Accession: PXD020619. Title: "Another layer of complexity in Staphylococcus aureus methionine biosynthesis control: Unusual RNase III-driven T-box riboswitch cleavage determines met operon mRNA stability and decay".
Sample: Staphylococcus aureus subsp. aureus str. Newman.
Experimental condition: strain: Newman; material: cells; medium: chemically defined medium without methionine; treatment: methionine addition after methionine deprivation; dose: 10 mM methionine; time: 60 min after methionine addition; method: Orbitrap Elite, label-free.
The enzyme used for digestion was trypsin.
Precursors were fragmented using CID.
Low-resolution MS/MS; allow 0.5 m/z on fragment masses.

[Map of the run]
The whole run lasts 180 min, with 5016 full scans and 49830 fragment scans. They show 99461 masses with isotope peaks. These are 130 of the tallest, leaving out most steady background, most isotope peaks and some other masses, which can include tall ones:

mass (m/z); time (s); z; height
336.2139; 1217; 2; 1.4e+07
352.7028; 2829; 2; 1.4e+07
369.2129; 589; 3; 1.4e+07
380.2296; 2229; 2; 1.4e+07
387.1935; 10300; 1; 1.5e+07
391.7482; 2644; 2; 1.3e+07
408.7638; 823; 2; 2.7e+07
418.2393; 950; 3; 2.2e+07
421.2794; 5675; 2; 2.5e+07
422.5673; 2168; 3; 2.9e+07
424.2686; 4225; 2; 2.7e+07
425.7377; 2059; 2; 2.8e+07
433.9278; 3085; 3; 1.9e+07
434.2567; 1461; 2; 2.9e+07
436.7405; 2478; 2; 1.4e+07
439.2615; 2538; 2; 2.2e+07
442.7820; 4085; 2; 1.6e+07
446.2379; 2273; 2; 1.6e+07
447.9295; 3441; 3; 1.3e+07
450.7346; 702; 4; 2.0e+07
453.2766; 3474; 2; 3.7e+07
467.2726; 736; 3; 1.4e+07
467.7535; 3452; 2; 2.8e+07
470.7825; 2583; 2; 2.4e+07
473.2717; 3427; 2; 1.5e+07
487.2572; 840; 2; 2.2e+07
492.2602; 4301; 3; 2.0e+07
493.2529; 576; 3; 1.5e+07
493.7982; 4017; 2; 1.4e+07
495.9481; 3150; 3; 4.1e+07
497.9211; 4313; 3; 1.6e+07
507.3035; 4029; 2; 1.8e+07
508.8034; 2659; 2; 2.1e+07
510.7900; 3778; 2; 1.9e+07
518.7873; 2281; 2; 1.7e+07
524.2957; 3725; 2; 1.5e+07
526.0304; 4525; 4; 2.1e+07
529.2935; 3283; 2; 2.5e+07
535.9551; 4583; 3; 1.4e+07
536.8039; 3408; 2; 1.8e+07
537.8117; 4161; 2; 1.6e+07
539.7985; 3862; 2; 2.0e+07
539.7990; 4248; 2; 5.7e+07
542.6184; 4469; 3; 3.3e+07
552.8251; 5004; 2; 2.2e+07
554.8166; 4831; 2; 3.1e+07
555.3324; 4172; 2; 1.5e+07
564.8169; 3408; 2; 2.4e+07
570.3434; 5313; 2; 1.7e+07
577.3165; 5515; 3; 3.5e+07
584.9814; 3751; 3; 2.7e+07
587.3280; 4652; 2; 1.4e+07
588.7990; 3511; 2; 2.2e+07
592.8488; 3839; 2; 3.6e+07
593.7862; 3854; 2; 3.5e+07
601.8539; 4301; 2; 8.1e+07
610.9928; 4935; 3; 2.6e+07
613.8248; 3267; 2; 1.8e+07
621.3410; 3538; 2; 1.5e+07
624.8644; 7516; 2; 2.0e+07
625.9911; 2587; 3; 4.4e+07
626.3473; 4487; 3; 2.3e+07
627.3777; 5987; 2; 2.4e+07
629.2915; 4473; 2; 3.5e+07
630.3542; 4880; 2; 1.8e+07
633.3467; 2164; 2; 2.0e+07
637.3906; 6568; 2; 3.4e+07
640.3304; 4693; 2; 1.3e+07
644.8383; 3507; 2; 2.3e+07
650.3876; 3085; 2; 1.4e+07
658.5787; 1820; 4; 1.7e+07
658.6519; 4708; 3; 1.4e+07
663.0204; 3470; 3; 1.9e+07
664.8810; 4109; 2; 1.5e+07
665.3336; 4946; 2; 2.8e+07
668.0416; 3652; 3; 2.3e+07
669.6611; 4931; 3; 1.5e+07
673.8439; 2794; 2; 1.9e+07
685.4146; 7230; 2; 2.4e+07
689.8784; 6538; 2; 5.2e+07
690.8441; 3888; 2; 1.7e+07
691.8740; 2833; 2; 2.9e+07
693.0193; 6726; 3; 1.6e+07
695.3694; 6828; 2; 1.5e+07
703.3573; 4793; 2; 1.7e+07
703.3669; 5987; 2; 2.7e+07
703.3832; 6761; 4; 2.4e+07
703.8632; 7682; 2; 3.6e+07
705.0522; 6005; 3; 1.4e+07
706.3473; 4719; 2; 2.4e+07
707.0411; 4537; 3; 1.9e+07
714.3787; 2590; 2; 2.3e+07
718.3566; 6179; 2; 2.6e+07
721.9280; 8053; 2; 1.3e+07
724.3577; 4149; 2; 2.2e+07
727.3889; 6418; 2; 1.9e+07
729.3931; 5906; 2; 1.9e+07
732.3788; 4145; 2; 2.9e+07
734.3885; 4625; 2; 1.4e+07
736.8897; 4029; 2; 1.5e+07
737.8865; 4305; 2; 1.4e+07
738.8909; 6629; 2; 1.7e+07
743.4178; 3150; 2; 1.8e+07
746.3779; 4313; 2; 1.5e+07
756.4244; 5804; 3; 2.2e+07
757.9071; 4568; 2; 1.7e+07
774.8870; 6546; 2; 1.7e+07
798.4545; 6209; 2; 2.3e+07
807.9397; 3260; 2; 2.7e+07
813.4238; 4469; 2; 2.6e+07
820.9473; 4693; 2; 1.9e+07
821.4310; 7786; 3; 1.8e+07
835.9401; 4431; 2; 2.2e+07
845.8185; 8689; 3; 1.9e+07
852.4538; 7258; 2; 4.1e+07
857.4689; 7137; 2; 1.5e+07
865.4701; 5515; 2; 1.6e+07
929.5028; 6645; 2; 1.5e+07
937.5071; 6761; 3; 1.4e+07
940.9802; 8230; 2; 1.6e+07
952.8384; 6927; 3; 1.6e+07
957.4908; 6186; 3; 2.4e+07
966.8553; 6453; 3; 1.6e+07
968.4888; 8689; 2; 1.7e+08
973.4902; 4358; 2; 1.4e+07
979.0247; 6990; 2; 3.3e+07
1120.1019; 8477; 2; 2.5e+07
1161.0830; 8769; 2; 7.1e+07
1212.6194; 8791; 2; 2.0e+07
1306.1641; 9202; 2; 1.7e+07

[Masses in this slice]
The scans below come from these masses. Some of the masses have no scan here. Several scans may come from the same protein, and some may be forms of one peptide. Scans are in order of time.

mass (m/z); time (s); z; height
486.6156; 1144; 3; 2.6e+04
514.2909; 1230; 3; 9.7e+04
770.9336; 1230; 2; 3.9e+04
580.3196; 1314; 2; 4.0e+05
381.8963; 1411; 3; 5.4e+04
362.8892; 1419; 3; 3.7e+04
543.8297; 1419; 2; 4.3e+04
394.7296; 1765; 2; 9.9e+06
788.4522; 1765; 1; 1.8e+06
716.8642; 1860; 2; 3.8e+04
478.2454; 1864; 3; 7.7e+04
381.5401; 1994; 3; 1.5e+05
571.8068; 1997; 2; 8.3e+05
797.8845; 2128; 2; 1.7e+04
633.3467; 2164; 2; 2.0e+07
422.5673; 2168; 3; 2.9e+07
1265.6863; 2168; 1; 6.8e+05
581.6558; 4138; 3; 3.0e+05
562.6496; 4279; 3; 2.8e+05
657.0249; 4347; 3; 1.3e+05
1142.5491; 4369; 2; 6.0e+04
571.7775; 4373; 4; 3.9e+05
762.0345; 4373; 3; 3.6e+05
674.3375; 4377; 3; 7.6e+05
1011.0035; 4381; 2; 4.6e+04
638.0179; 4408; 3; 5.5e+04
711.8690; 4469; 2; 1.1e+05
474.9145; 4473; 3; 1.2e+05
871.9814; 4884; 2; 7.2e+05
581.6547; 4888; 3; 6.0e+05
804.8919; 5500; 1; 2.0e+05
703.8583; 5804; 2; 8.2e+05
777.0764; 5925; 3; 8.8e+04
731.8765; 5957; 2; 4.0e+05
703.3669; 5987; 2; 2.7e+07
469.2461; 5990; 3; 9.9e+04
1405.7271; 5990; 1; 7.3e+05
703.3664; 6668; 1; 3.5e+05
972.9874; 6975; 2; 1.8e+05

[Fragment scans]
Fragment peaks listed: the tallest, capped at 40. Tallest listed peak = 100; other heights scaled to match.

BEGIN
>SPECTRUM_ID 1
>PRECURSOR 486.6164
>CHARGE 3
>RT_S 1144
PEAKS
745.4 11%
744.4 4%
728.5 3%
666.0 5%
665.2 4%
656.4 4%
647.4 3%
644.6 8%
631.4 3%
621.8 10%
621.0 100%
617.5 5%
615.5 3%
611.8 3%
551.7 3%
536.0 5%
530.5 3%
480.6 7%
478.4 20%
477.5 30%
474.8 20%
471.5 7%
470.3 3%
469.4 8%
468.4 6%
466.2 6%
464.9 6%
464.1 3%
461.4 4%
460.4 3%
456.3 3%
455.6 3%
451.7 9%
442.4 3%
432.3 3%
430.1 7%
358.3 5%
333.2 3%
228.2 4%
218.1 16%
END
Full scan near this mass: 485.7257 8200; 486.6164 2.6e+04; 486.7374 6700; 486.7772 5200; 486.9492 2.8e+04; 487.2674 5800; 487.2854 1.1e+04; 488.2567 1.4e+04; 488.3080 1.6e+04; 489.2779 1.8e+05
Peptide call: [Carbamidomethyl]-AVKEATGLGLKDAK (confidence 85%) / anything else (confidence 15%)
Annotated peaks: {"621.0": "b12^2", "218.1": "y2", "451.7": "y9^2", "744.4": "y7", "461.4": "y4", "228.2": "b2", "631.4": "y6", "333.2": "y3"}

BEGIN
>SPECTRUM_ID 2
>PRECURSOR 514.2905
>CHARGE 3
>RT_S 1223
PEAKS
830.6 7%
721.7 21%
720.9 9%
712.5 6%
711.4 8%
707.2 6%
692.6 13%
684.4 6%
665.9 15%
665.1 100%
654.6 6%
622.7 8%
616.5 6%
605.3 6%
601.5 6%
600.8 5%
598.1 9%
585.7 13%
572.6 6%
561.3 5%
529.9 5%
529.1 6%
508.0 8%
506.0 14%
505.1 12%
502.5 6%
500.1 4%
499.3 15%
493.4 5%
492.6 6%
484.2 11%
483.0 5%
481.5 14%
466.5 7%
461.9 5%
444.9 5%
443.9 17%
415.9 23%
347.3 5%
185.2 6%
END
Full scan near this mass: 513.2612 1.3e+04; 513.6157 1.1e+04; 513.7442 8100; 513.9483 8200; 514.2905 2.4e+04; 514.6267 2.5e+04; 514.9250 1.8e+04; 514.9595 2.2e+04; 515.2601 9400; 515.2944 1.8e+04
Peptide call: VIKE[Carbamidomethyl]ALPKEEAEK (confidence 25%) / VIK[Carbamidomethyl]EALPKEEAEK (confidence 25%) / [Carbamidomethyl]-VIKEALPKEEAEK (confidence 15%) / anything else (confidence 35%)
Localization is not certain.
Annotated peaks (best match): {"665.1": "y11^2", "415.9": "y7^2", "721.7": "y12^2", "443.9": "y11^3", "481.5": "y12^3", "598.1": "b10^2 or b5", "711.4": "b6", "508.0": "y9^2", "185.2": "a2", "605.3": "y5", "600.8": "y10^2"}

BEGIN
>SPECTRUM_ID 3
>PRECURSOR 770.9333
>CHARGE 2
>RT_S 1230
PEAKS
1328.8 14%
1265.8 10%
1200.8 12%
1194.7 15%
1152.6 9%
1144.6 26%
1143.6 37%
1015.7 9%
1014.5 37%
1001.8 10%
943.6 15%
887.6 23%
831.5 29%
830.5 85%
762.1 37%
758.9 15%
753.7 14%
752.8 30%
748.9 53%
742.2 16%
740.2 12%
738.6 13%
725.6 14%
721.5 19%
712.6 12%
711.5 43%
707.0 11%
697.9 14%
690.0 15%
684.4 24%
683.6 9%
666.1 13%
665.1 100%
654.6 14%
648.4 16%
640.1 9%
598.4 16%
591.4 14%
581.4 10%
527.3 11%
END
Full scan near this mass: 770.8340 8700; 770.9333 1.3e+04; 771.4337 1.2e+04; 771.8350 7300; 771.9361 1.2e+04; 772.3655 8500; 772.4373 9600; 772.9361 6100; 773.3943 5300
Peptide call: VIK[Carbamidomethyl]EALPKEEAEK (confidence 65%) / VIKE[Carbamidomethyl]ALPKEEAEK (confidence 10%) / anything else (confidence 25%)
Localization is not certain.
Annotated peaks (best match): {"665.1": "y11^2", "830.5": "y7", "711.5": "b6", "762.1": "p-H2O^2", "1014.5": "y9", "1143.6": "y10", "831.5": "y7+i", "1144.6": "y10+i", "721.5": "y12^2", "598.4": "b5", "1194.7": "b10", "943.6": "y8", "697.9": "b12^2", "1328.8": "y11", "712.6": "b6+i", "527.3": "b4", "1265.8": "b11", "581.4": "b5-NH3", "1015.7": "y9+i"}

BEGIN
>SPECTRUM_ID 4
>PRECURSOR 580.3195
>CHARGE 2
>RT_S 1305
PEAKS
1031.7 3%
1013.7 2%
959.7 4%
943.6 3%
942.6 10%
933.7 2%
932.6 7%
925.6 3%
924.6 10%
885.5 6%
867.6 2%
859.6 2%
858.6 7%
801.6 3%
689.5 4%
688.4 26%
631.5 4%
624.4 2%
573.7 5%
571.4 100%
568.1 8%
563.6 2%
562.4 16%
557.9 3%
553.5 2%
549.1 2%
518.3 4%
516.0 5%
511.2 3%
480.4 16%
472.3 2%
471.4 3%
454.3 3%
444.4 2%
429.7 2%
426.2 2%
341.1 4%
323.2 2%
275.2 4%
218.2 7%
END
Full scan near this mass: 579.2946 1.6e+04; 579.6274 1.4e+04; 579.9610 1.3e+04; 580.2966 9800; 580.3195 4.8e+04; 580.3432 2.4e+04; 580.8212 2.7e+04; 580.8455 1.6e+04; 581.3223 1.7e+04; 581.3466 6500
Peptide call: EATGLGLK[Carbamidomethyl]DAK (confidence 50%) / EATGLGLKD[Carbamidomethyl]AK (confidence 25%) / anything else (confidence 25%)
Localization is not certain.
Annotated peaks (best match): {"571.4": "p-H2O^2", "688.4": "y6", "480.4": "y9^2", "924.6": "b9-H2O", "942.6": "b9", "218.2": "y2", "858.6": "y8", "516.0": "y10^2", "518.3": "y4", "959.7": "y9", "631.5": "y5", "689.5": "y6+i", "341.1": "b4-H2O", "454.3": "b5-H2O", "801.6": "y7", "943.6": "b9+i", "511.2": "b6-H2O", "624.4": "b7-H2O", "859.6": "y8+i"}

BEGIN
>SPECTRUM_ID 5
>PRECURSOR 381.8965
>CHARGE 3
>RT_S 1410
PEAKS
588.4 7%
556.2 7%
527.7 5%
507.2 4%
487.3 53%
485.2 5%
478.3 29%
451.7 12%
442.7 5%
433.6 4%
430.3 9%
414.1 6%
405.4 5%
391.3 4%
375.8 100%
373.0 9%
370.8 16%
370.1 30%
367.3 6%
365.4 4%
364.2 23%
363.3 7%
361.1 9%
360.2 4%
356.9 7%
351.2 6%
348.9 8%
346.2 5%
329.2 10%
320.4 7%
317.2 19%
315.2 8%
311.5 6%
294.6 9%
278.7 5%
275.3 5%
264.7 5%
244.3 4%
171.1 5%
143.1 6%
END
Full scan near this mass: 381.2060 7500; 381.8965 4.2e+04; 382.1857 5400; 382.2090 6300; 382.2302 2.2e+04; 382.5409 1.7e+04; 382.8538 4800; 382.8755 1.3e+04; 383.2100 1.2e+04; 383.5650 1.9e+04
Peptide call: AVK[Carbamidomethyl]EATGLGLK (confidence 40%) / AVKE[Carbamidomethyl]ATGLGLK (confidence 15%) / [Carbamidomethyl]-AVKEATGLGLK (confidence 15%) / anything else (confidence 30%)
Localization is not certain.
Annotated peaks (best match): {"375.8": "p-H2O^3", "487.3": "y5 or y9^2", "478.3": "y9-H2O^2", "317.2": "y3", "329.2": "b6^2", "294.6": "y6^2", "430.3": "y4", "556.2": "b5", "588.4": "y6", "143.1": "a2", "171.1": "b2", "442.7": "b9^2", "278.7": "b5^2", "485.2": "b4", "244.3": "y5^2"}

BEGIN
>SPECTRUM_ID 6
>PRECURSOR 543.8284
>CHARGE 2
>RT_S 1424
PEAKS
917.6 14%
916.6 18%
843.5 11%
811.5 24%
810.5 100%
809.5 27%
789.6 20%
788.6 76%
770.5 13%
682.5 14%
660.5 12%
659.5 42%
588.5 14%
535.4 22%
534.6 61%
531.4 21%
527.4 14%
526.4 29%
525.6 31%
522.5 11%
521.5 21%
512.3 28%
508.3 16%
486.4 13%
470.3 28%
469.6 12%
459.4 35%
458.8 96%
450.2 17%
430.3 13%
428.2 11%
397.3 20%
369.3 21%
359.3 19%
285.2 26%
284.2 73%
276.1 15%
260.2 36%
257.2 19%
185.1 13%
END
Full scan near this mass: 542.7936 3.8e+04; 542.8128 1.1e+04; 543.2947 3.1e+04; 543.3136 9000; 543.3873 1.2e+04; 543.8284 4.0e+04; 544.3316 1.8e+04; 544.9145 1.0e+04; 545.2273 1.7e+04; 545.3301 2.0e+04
Peptide call: AVKEATGLGLK (confidence 99%)
Annotated peaks: {"810.5": "b9-NH3", "458.8": "y9^2", "788.6": "y8", "534.6": "p-H2O^2", "659.5": "y7", "260.2": "y2", "470.3": "y5-NH3", "809.5": "b9-H2O", "811.5": "b9-NH3+i", "789.6": "y8+i", "916.6": "y9", "508.3": "y10^2", "588.5": "y6", "430.3": "y4", "770.5": "b8", "660.5": "y7+i", "428.2": "b4"}

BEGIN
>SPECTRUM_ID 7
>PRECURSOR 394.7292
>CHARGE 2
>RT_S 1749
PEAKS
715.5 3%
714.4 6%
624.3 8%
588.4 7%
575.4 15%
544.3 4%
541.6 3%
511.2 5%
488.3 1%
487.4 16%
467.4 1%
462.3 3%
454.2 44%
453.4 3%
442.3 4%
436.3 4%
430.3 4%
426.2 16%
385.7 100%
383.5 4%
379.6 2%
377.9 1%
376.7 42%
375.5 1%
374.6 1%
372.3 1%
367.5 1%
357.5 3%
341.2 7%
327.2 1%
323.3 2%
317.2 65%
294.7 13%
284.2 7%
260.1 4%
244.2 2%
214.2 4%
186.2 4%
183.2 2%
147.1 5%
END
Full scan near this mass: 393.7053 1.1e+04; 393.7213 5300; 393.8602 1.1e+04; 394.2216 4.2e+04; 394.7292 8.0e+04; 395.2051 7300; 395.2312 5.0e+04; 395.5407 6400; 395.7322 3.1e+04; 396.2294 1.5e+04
Compared with scan 6, the neutral mass is about 298.20 Da lighter. Shared peaks include that scan's y2, y4 and y6.
Peptide call: EATGLGLK (confidence 98%)
Annotated peaks: {"385.7": "p-H2O^2", "317.2": "y3", "454.2": "b5-H2O", "487.4": "y5", "294.7": "y6^2", "624.3": "b7-H2O", "588.4": "y6", "284.2": "b3-H2O", "341.2": "b4-H2O", "511.2": "b6-H2O", "147.1": "y1", "260.1": "y2", "430.3": "y4", "488.3": "y5+i"}

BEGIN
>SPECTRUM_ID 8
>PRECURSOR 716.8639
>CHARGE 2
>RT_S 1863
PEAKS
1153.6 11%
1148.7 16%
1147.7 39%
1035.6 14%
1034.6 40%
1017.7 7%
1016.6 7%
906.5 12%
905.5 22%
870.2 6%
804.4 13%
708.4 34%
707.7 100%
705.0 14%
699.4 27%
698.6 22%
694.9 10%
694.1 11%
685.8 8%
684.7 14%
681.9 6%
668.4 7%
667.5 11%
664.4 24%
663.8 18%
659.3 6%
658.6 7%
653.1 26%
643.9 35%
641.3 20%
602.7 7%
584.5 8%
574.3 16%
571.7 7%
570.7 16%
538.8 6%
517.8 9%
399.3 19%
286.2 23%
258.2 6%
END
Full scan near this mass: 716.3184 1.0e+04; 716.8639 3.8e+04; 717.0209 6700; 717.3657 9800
Peptide call: VWIETYGGKHDK (confidence 99%)
Annotated peaks: {"707.7": "p-H2O^2", "1034.6": "y9", "1147.7": "y10", "643.9": "b11^2", "286.2": "b2", "905.5": "y8", "641.3": "y6", "399.3": "y3 or b3", "574.3": "y10^2", "1148.7": "y10+i", "1035.6": "y9+i", "804.4": "y7", "906.5": "b8", "1153.6": "b10-H2O", "667.5": "y11^2", "517.8": "y9^2 or b9^2", "584.5": "y5", "658.6": "y11-H2O^2", "258.2": "a2"}

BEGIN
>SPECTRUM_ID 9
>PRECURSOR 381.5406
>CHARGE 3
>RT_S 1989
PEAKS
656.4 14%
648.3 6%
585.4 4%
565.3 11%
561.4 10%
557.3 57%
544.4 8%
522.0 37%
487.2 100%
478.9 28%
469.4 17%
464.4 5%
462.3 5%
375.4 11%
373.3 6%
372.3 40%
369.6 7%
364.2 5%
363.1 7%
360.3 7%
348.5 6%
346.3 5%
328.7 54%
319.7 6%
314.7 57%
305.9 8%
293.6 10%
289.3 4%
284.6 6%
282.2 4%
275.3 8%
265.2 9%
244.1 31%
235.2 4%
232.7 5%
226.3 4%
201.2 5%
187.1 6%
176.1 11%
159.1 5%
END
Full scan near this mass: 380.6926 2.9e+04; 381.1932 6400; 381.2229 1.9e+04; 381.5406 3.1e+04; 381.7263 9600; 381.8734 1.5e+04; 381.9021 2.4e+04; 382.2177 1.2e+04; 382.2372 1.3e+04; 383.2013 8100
Peptide call: DAKELVDGAPK (confidence 99%)
Annotated peaks: {"487.2": "y5", "557.3": "b5", "328.7": "b6^2", "372.3": "y4", "244.1": "y2", "478.9": "y9^2", "656.4": "b6", "293.6": "y6^2", "373.3": "y4+i", "187.1": "b2", "159.1": "a2"}

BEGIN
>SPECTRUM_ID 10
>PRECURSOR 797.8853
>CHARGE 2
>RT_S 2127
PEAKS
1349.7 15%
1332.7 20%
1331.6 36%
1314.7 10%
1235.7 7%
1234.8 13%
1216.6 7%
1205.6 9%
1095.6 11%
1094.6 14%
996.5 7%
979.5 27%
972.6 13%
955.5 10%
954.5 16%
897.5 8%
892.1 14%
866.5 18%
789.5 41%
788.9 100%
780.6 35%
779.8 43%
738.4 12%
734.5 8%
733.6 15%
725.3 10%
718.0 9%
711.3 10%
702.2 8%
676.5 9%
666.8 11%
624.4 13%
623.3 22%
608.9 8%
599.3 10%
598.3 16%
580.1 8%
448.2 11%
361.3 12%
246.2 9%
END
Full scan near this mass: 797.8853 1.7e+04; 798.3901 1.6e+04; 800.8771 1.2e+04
Peptide call: ENEKDIKDFDDVK (confidence 99%)
Annotated peaks: {"788.9": "p-H2O^2", "1331.6": "b11-H2O", "979.5": "y8", "623.3": "y5", "866.5": "y7", "954.5": "b8-H2O", "598.3": "b5-H2O", "733.6": "y12^2", "1349.7": "b11", "1094.6": "y9", "1234.8": "b10", "972.6": "b8", "361.3": "y3", "738.4": "y6", "1095.6": "y9+i", "711.3": "b6-H2O", "676.5": "y11^2", "246.2": "y2", "1205.6": "y10-NH3", "608.9": "b10-H2O^2", "1216.6": "b10-H2O", "1235.7": "b10+i"}

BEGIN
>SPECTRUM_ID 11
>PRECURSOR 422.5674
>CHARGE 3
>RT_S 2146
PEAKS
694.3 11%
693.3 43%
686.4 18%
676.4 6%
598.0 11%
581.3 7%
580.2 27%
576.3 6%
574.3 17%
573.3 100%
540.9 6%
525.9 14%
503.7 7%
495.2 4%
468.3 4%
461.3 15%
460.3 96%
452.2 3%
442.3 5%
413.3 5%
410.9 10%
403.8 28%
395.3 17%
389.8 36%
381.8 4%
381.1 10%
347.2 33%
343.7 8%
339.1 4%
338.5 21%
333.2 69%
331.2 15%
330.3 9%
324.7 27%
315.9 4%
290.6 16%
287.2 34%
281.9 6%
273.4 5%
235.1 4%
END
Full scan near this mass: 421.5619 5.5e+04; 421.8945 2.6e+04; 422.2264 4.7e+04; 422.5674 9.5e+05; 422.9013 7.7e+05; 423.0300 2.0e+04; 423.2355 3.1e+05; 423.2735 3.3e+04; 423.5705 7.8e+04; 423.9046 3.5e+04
Peptide call: ANHEQIIEAIK (confidence 99%)
Annotated peaks: {"573.3": "y5", "460.3": "y4", "693.3": "b6", "287.2": "y5^2", "347.2": "b6^2", "403.8": "b7^2", "580.2": "b5", "686.4": "y6", "574.3": "y5+i", "290.6": "b5^2", "331.2": "y3", "461.3": "y4+i", "598.0": "y10^2", "694.3": "b6+i", "343.7": "y6^2", "581.3": "b5+i", "503.7": "b9^2", "540.9": "y9^2", "442.3": "y4-H2O", "468.3": "b8^2", "452.2": "b4"}

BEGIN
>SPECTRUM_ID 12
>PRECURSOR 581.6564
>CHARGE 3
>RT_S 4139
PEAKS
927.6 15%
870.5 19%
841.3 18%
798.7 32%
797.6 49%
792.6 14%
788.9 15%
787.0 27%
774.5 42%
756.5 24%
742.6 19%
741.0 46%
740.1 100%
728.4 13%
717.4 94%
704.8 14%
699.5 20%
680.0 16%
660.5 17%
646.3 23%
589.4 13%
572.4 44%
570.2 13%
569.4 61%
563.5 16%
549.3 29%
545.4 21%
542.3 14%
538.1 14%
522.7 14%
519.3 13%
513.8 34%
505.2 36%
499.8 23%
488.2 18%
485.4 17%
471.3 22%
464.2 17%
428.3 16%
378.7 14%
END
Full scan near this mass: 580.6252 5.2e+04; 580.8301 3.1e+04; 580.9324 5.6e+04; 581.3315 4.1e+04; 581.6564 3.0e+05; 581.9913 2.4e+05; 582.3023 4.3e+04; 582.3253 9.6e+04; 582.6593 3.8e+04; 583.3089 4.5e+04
Peptide call: [Carbamidomethyl]-LKEQLEEVGATVEIK (confidence 60%) / anything else (confidence 40%)
Annotated peaks: {"717.4": "y7", "513.8": "b8^2", "787.0": "y14^2", "471.3": "y4-NH3", "742.6": "b13^2", "488.2": "y4", "660.5": "y6", "428.3": "b3", "927.6": "b7", "538.1": "y10^2", "542.3": "b9^2", "589.4": "y5"}

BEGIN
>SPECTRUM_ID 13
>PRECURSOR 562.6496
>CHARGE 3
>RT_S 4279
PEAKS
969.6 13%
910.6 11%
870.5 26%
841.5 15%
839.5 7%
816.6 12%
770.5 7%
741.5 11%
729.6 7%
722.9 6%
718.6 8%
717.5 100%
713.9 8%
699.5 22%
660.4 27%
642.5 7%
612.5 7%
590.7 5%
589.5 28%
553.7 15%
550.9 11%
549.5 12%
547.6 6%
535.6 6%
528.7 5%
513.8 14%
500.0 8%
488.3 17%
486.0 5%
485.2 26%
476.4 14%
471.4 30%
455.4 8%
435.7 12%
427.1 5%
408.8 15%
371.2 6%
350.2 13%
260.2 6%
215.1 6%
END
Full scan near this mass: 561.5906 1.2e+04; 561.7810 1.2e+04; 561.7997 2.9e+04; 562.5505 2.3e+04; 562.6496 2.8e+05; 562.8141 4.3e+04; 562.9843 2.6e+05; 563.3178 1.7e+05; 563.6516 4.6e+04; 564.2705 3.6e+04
Peptide call: LKEQLEEVGATVEIK (confidence 50%) / LKEQLEEVGATVELK (confidence 50%)
Leucine and isoleucine cannot be told apart here.
Annotated peaks (best match): {"717.5": "y7", "471.4": "y4-NH3 or a4", "589.5": "y5", "660.4": "y6", "870.5": "b7", "485.2": "b8^2", "699.5": "y7-H2O", "488.3": "y4", "408.8": "y8^2", "476.4": "b8-H2O^2", "513.8": "b9^2", "969.6": "b8", "350.2": "y7-H2O^2", "549.5": "b10^2", "816.6": "y8", "435.7": "b7^2", "741.5": "b6", "718.6": "y7+i", "770.5": "b14^2", "612.5": "b5", "642.5": "y6-H2O", "722.9": "y13^2", "260.2": "y2", "590.7": "y5+i"}

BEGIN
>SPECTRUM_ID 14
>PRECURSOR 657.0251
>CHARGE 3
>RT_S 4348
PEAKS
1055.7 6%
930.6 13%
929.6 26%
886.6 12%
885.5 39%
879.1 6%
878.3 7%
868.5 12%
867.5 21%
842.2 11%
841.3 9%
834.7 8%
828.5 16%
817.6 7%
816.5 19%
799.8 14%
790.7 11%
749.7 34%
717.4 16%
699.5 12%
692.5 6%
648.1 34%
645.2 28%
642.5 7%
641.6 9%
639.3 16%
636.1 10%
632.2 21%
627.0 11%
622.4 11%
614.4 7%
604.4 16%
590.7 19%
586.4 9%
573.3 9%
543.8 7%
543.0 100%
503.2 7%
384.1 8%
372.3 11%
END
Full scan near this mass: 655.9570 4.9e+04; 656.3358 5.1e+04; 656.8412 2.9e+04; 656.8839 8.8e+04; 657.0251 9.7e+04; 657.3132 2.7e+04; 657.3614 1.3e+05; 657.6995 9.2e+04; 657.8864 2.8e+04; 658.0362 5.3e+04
Peptide call: EATGLGLKDAK[Carbamidomethyl]ELVDGAPK (confidence 15%) / EATGLGLKDAKE[Carbamidomethyl]LVDGAPK (confidence 10%) / EATGLGLK[Carbamidomethyl]DAKELVDGAPK (confidence 5%) / anything else (confidence 70%)
Localization is not certain.
Annotated peaks (best match): {"543.0": "y10^2", "749.7": "y14^2", "867.5": "b9-H2O", "590.7": "y17^3", "828.5": "y8", "799.8": "b15^2", "699.5": "y7", "868.5": "b9-H2O+i", "790.7": "b15-H2O^2", "372.3": "y4", "627.0": "b12-H2O^2", "636.1": "b12^2", "586.4": "y6", "834.7": "y16^2", "692.5": "b13^2"}

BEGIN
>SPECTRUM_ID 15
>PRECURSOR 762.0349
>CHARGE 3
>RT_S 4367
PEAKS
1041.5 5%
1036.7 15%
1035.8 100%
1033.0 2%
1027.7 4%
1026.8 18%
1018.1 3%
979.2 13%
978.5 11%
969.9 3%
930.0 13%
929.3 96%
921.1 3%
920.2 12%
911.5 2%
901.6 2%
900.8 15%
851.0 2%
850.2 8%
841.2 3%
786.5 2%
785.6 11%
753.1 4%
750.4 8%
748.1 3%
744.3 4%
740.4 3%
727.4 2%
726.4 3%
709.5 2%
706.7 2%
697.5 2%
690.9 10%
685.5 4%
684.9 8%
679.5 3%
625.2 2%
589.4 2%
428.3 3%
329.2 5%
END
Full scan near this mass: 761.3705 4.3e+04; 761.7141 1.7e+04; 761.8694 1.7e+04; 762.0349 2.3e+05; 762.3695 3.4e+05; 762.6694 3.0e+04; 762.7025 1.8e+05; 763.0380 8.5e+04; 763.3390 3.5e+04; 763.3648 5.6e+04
Peptide call: TINVGTEGTYAPFSFHDKDGK (confidence 90%)
Annotated peaks: {"1035.8": "y19^2", "929.3": "y17^2", "1026.8": "y19-H2O^2 or y19-NH3^2", "900.8": "y16^2", "785.6": "y14^2", "978.5": "y18^2", "690.9": "y19^3", "684.9": "y19-H2O^3", "850.2": "y15^2", "329.2": "b3", "428.3": "b4", "625.2": "y11^2"}

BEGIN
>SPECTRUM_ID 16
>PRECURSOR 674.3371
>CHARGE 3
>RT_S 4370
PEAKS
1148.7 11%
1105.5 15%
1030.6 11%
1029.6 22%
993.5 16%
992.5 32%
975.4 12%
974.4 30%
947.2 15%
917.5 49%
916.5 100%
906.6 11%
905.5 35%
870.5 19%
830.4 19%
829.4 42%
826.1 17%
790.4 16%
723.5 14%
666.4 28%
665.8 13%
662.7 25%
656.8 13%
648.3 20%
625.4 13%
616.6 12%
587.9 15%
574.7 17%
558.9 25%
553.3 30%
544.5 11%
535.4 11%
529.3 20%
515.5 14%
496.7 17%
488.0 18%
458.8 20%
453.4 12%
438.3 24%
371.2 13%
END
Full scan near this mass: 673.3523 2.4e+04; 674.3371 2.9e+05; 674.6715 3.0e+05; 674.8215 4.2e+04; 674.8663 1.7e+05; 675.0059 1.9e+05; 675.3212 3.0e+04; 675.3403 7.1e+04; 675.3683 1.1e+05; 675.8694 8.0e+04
Peptide call: RVDGTFNDSLSYLDYKK (confidence 99%)
Annotated peaks: {"916.5": "y7", "917.5": "y7+i", "829.4": "y6", "905.5": "b8", "992.5": "b9", "974.4": "b9-H2O", "553.3": "y4", "666.4": "y5", "558.9": "y9^2", "438.3": "y3", "1029.6": "y8", "648.3": "a6 or y5-H2O", "529.3": "b5", "458.8": "y7^2", "830.4": "y6+i", "488.0": "b9-H2O^2", "496.7": "b9^2", "826.1": "y14^2", "790.4": "b7", "993.5": "b9+i", "587.9": "b11-H2O^2", "1105.5": "b10", "515.5": "y8^2", "371.2": "b3", "975.4": "b9-H2O+i", "453.4": "b8^2", "906.6": "b8+i", "544.5": "b10-H2O^2", "1030.6": "y8+i"}

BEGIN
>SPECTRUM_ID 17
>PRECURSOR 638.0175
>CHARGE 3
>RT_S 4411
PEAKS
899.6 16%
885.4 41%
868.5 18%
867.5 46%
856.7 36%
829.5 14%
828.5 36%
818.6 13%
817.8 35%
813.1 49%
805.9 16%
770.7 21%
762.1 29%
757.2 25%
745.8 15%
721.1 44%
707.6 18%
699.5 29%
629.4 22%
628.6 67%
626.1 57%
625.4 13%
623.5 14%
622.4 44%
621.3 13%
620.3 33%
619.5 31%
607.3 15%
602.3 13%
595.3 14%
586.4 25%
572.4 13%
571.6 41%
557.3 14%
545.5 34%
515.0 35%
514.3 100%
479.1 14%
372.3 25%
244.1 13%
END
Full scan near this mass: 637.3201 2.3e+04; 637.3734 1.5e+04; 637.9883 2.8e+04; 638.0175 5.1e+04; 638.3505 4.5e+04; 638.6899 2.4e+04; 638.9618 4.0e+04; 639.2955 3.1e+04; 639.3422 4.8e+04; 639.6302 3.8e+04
Peptide call: EATGLGLKDAKELVDGAPK (confidence 99%)
Annotated peaks: {"514.3": "y10^2", "721.1": "y14^2", "571.6": "y17^3 or y11^2", "885.4": "b9", "856.7": "y17^2", "828.5": "y8", "699.5": "y7", "762.1": "b15-H2O^2", "372.3": "y4", "586.4": "y6", "805.9": "y16^2", "607.3": "b12^2", "479.1": "y9^2 or b10^2", "595.3": "y18^3", "557.3": "b17^3", "829.5": "y8+i", "244.1": "y2 or y5^2"}

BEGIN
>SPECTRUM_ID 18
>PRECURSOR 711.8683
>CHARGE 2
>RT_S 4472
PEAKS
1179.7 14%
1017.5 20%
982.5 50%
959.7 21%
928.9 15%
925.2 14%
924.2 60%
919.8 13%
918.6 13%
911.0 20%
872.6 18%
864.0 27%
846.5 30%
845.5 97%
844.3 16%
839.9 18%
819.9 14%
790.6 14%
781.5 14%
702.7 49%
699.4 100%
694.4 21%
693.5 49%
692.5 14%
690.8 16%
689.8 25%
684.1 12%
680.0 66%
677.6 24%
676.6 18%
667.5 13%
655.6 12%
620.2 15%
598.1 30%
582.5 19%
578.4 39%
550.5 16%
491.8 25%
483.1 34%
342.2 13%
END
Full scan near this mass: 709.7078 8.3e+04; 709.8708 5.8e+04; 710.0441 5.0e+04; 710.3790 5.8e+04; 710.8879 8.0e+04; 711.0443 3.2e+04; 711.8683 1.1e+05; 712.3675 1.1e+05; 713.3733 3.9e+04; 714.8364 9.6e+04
Peptide call: IDLVHPDELM[Oxidation]PK (confidence 99%)
Annotated peaks: {"845.5": "y7", "982.5": "y8", "702.7": "p-H2O^2", "578.4": "b5", "846.5": "y7+i", "598.1": "y10^2", "491.8": "y8^2", "550.5": "a5", "1179.7": "b10", "790.6": "b7", "342.2": "b3", "655.6": "y11^2"}

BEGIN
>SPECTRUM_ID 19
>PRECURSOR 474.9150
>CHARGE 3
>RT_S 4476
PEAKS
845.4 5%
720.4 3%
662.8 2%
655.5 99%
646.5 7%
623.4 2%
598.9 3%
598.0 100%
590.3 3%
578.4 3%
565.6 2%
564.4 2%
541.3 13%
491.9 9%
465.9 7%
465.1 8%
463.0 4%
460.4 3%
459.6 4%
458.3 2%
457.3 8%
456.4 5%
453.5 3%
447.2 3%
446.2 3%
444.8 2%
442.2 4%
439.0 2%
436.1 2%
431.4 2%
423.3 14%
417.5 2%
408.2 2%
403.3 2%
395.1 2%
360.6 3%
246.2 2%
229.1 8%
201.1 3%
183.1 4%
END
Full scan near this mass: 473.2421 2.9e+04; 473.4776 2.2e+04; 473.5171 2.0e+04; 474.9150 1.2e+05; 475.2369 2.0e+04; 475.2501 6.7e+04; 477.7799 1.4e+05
Same neutral mass as scan 18, in a different charge state and at about the same time. Shared peaks include scan 18's b5, y7, y8^2, y10^2 and y11^2.
Peptide call: IDLVHPDELM[Oxidation]PK (confidence 99%)
Annotated peaks: {"598.0": "y10^2", "655.5": "y11^2", "423.3": "y7^2 or b4-H2O", "541.3": "y9^2", "491.9": "y8^2", "229.1": "b2", "845.4": "y7", "578.4": "b5", "201.1": "a2", "590.3": "b10^2"}

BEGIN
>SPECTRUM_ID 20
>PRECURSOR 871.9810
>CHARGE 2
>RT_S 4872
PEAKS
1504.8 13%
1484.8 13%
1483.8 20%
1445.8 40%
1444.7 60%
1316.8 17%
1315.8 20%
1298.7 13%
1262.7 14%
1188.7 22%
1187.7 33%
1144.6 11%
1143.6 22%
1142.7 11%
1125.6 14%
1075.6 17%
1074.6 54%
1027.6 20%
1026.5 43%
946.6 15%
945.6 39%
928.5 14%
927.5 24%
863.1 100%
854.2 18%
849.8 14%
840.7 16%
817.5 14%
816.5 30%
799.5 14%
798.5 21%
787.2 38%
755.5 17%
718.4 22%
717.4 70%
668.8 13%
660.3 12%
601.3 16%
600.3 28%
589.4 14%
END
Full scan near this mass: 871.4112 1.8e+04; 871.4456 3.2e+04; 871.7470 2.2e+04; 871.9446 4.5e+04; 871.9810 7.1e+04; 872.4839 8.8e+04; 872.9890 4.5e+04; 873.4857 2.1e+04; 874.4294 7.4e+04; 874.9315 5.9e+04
Peptide call: [Carbamidomethyl]-LKEQLEEVGATVEIK (confidence 45%) / [Carbamidomethyl]-LKEQLEEVGATVELK (confidence 45%) / anything else (confidence 10%)
Leucine and isoleucine cannot be told apart here.
Annotated peaks (best match): {"863.1": "p-H2O^2", "717.4": "y7", "1444.7": "y13", "1074.6": "y10", "1026.5": "b8", "1445.8": "y13+i", "945.6": "y9", "787.2": "y14^2", "1187.7": "y11", "816.5": "y8", "927.5": "b7", "1188.7": "y11+i", "718.4": "y7+i", "798.5": "b6", "1483.8": "b13", "1027.6": "b8+i", "1315.8": "y12", "1316.8": "y12+i", "1075.6": "y10+i", "946.6": "y9+i", "817.5": "y8+i", "589.4": "y5", "1298.7": "y12-NH3", "1484.8": "b13+i", "660.3": "y6"}

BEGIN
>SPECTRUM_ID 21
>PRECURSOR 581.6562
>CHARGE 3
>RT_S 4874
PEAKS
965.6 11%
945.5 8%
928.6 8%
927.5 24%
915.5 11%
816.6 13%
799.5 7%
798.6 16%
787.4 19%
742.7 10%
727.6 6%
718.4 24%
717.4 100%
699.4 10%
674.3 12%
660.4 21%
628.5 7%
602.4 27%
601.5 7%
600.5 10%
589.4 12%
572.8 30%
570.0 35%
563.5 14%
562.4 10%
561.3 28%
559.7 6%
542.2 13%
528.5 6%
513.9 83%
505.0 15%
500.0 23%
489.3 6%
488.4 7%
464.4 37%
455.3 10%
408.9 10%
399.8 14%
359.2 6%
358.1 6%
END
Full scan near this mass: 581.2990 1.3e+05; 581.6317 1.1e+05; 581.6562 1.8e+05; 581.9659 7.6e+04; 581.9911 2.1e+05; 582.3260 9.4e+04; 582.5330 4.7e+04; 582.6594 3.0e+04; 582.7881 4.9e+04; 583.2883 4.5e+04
Peptide call: [Carbamidomethyl]-LKEQLEEVGATVEIK (confidence 35%) / [Carbamidomethyl]-LKEQLEEVGATVELK (confidence 35%) / LK[Carbamidomethyl]EQLEEVGATVEIK (confidence 5%) / anything else (confidence 25%)
Annotated peaks (best match): {"717.4": "y7", "513.9": "b8^2", "464.4": "b7^2", "718.4": "y7+i", "927.5": "b7", "660.4": "y6", "787.4": "y14^2", "505.0": "b8-H2O^2", "399.8": "b6^2 or y8-H2O^2", "542.2": "b9^2", "816.6": "y8", "589.4": "y5", "455.3": "b7-H2O^2", "699.4": "y7-H2O", "408.9": "y8^2", "742.7": "b13^2", "928.6": "b7+i", "945.5": "y9", "628.5": "b11^2", "488.4": "y4", "359.2": "y7^2"}

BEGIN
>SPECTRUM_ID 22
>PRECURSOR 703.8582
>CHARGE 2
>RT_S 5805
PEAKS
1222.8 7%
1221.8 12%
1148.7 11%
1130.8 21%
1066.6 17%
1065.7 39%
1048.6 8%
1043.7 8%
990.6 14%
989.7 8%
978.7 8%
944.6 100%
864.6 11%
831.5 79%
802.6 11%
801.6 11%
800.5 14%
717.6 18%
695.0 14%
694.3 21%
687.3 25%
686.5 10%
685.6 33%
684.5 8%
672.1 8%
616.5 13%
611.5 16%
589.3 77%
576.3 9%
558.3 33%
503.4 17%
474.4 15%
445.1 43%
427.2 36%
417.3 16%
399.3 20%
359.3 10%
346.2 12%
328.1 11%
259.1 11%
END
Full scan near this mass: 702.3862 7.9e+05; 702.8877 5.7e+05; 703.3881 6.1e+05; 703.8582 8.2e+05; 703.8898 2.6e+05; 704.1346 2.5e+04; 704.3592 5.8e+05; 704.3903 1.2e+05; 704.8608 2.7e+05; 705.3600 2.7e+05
Peptide call: EM[Oxidation]SVLELN[Deamidated]DLVK (confidence 99%)
Annotated peaks: {"944.6": "y8", "831.5": "y7", "589.3": "y5", "445.1": "b4-H2O", "558.3": "b5-H2O", "687.3": "b6-H2O", "1130.8": "y10", "474.4": "y4", "800.5": "b7-H2O", "695.0": "p-H2O^2", "346.2": "b3-H2O", "259.1": "b2-H2O", "359.3": "y3", "576.3": "b5", "1043.7": "y9", "684.5": "y6-H2O", "1048.6": "b9"}

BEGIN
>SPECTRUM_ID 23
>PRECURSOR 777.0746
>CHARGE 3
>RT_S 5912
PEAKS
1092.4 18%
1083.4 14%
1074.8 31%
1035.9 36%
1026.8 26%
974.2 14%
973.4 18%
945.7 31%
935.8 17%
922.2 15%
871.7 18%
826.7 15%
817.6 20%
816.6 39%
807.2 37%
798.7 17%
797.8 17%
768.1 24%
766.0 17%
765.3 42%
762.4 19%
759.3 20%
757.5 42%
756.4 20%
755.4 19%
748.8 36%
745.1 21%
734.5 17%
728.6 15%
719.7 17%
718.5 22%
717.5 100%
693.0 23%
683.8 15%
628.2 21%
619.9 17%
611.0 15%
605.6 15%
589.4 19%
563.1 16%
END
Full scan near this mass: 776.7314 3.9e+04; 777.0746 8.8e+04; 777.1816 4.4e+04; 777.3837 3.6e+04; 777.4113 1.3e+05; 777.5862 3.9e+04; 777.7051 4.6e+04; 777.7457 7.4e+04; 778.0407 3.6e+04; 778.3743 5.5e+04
Peptide call: EEAEKLK[Carbamidomethyl]EQLEEVGATVEIK (confidence 15%) / EEAEKLK[Carbamidomethyl]EQLEEVGATVELK (confidence 15%) / EEAEKLKE[Carbamidomethyl]QLEEVGATVEIK (confidence 5%) / anything else (confidence 65%)
Annotated peaks (best match): {"717.5": "y7", "757.5": "b12^2", "816.6": "y8", "807.2": "b13^2", "1035.9": "b18^2", "945.7": "y9", "1074.8": "y10", "693.0": "b11^2", "718.5": "y7+i", "817.6": "y8+i", "589.4": "y5"}

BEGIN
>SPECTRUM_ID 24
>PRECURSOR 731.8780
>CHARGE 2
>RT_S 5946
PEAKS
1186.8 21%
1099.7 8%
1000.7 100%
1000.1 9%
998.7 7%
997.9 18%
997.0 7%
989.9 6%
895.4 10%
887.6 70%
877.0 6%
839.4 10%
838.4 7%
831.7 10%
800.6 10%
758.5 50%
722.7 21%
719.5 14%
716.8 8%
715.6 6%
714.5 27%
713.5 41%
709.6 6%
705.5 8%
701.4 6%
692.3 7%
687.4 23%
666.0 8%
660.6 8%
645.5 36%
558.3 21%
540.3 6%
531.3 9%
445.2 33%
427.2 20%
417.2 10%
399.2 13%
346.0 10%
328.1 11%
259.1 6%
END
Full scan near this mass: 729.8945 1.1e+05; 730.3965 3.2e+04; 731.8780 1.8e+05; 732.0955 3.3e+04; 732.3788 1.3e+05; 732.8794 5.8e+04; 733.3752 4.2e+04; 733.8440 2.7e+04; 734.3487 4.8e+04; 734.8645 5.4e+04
Against scan 22, the neutral mass is about 56.04 Da heavier. Shifted by that mass: that scan's y5 to 645.5, y7 to 887.6, y8 to 1000.7, y9 to 1099.7, y10 to 1186.8.
Peptide call: EM[Oxidation]SVLELND[Carbamidomethyl]LVK (confidence 55%) / EM[Oxidation]SVLELNDLVK[Carbamidomethyl] (confidence 15%) / anything else (confidence 30%)
Localization is not certain.
Annotated peaks (best match): {"1000.7": "y8", "887.6": "y7", "758.5": "y6", "645.5": "y5", "445.2": "b4-H2O", "687.4": "b6-H2O", "558.3": "b5-H2O", "1186.8": "y10", "800.6": "b7-H2O", "531.3": "y4", "705.5": "b6", "1099.7": "y9", "259.1": "b2-H2O"}

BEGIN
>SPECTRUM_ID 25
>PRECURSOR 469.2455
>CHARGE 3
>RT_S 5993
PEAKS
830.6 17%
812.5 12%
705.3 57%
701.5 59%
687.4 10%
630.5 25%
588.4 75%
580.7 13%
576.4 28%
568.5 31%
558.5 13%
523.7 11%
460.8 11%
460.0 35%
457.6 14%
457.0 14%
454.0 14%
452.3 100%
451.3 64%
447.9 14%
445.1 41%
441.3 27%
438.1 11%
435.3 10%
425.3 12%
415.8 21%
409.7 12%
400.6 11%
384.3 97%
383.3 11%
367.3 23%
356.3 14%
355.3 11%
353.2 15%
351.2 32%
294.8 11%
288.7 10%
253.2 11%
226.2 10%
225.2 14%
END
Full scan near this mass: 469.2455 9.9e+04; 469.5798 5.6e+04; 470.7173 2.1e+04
Peptide call: EM[Oxidation]SVLELNDLVK (confidence 90%)
Annotated peaks: {"588.4": "y5", "701.5": "y6", "705.3": "b6", "351.2": "y6^2", "576.4": "b5", "415.8": "y7^2", "830.6": "y7", "353.2": "b6^2", "580.7": "b10^2", "812.5": "y7-H2O", "409.7": "b7^2", "294.8": "y5^2"}

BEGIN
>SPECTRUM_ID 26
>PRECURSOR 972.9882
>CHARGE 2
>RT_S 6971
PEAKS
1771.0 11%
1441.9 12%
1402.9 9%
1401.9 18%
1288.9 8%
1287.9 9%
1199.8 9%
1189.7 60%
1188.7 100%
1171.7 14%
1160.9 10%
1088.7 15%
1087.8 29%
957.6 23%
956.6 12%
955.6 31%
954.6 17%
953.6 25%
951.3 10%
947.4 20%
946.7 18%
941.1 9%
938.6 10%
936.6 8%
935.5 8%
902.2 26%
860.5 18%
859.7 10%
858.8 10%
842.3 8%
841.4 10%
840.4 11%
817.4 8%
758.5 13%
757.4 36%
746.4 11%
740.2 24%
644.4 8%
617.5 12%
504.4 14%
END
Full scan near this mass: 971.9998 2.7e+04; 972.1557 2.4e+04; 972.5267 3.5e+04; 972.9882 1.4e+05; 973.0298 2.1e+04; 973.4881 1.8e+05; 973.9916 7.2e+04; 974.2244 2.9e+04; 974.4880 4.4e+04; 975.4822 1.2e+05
Peptide call: IDWENVTINNEITDIR (confidence 99%)
Annotated peaks: {"1188.7": "y10", "1189.7": "y10+i", "757.4": "b6", "1087.8": "y9", "953.6": "b8-H2O", "957.6": "y8-NH3", "1401.9": "y12", "860.5": "y7", "1088.7": "y9+i", "504.4": "y4", "1171.7": "a10 or y10-NH3", "758.5": "b6+i", "617.5": "y5", "1441.9": "b12", "840.4": "b7-H2O", "746.4": "y6", "1771.0": "b15", "1402.9": "y12+i", "1199.8": "b10", "1287.9": "y11", "1288.9": "y11+i", "644.4": "y11^2"}

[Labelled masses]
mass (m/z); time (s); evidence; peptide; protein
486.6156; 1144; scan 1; [Carbamidomethyl]-AVKEATGLGLKDAK; rplL
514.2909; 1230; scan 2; VIKE[Carbamidomethyl]ALPKEEAEK (only a guess); rplL, if the peptide is right
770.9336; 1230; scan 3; VIK[Carbamidomethyl]EALPKEEAEK (uncertain); rplL, if the peptide is right
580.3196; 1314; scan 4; EATGLGLK[Carbamidomethyl]DAK (only a guess); rplL, if the peptide is right
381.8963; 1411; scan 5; AVK[Carbamidomethyl]EATGLGLK (only a guess); rplL, if the peptide is right
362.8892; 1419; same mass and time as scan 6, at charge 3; AVKEATGLGLK; rplL
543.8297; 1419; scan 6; AVKEATGLGLK; rplL
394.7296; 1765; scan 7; EATGLGLK; rplL
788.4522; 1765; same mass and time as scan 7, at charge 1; EATGLGLK; rplL
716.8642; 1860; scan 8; VWIETYGGKHDK; MutT domain containing protein (A0A0H3KEH0)
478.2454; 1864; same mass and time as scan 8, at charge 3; VWIETYGGKHDK; MutT domain containing protein (A0A0H3KEH0)
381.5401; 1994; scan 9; DAKELVDGAPK; rplL
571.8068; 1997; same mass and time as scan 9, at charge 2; DAKELVDGAPK; rplL
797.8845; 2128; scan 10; ENEKDIKDFDDVK; Amino acid ABC transporter, amino acid-binding protein (A0A0H3KAB2)
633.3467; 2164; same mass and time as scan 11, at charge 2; ANHEQIIEAIK; rplL
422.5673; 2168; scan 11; ANHEQIIEAIK; rplL
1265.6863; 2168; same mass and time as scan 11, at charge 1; ANHEQIIEAIK; rplL
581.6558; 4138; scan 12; [Carbamidomethyl]-LKEQLEEVGATVEIK (uncertain); rplL, if the peptide is right
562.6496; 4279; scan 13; LKEQLEEVGATVEIK (I or L uncertain); rplL
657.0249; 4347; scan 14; EATGLGLKDAK[Carbamidomethyl]ELVDGAPK (only a guess); rplL, if the peptide is right
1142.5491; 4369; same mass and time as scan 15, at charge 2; TINVGTEGTYAPFSFHDKDGK; Amino acid ABC transporter, amino acid-binding protein (A0A0H3KAB2)
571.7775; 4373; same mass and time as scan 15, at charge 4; TINVGTEGTYAPFSFHDKDGK; Amino acid ABC transporter, amino acid-binding protein (A0A0H3KAB2)
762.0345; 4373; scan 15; TINVGTEGTYAPFSFHDKDGK; Amino acid ABC transporter, amino acid-binding protein (A0A0H3KAB2)
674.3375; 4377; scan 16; RVDGTFNDSLSYLDYKK; Amino acid ABC transporter, amino acid-binding protein (A0A0H3KAB2)
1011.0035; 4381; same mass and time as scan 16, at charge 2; RVDGTFNDSLSYLDYKK; Amino acid ABC transporter, amino acid-binding protein (A0A0H3KAB2)
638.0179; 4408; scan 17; EATGLGLKDAKELVDGAPK; rplL
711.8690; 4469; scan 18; IDLVHPDELM[Oxidation]PK; era
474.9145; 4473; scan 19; IDLVHPDELM[Oxidation]PK; era
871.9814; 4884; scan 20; [Carbamidomethyl]-LKEQLEEVGATVEIK (I or L uncertain); rplL
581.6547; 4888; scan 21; [Carbamidomethyl]-LKEQLEEVGATVEIK (only a guess); rplL, if the peptide is right
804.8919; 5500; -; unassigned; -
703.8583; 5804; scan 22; EM[Oxidation]SVLELN[Deamidated]DLVK; rplL
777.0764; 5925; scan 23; EEAEKLK[Carbamidomethyl]EQLEEVGATVEIK (only a guess); rplL, if the peptide is right
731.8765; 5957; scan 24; EM[Oxidation]SVLELND[Carbamidomethyl]LVK (uncertain); rplL, if the peptide is right
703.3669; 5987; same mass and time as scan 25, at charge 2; EM[Oxidation]SVLELNDLVK; rplL
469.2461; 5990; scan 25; EM[Oxidation]SVLELNDLVK; rplL
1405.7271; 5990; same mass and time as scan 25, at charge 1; EM[Oxidation]SVLELNDLVK; rplL
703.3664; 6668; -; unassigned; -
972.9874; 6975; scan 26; IDWENVTINNEITDIR; MutT domain containing protein (A0A0H3KEH0)

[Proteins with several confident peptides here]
- Scans 1, 6, 7, 9, 11, 13, 17, 20, 22 and 25: 8 peptides of Large ribosomal subunit protein bL12 (rplL, A6QEJ2). These scans cover residues 2-24, 73-94 and 108-122 of its 122 residues. Scans 2, 3, 4, 5, 12, 14, 21, 23 and 24 may belong here too.
- Scans 8 and 26: 2 peptides of MutT domain containing protein (NWMN_0431, A0A0H3KEH0). These scans cover residues 92-107 and 123-134 of its 134 residues.
- Scans 10, 15 and 16: 3 peptides of Amino acid ABC transporter, amino acid-binding protein (NWMN_2313, A0A0H3KAB2). These scans cover residues 34-54, 127-139 and 179-195 of its 259 residues.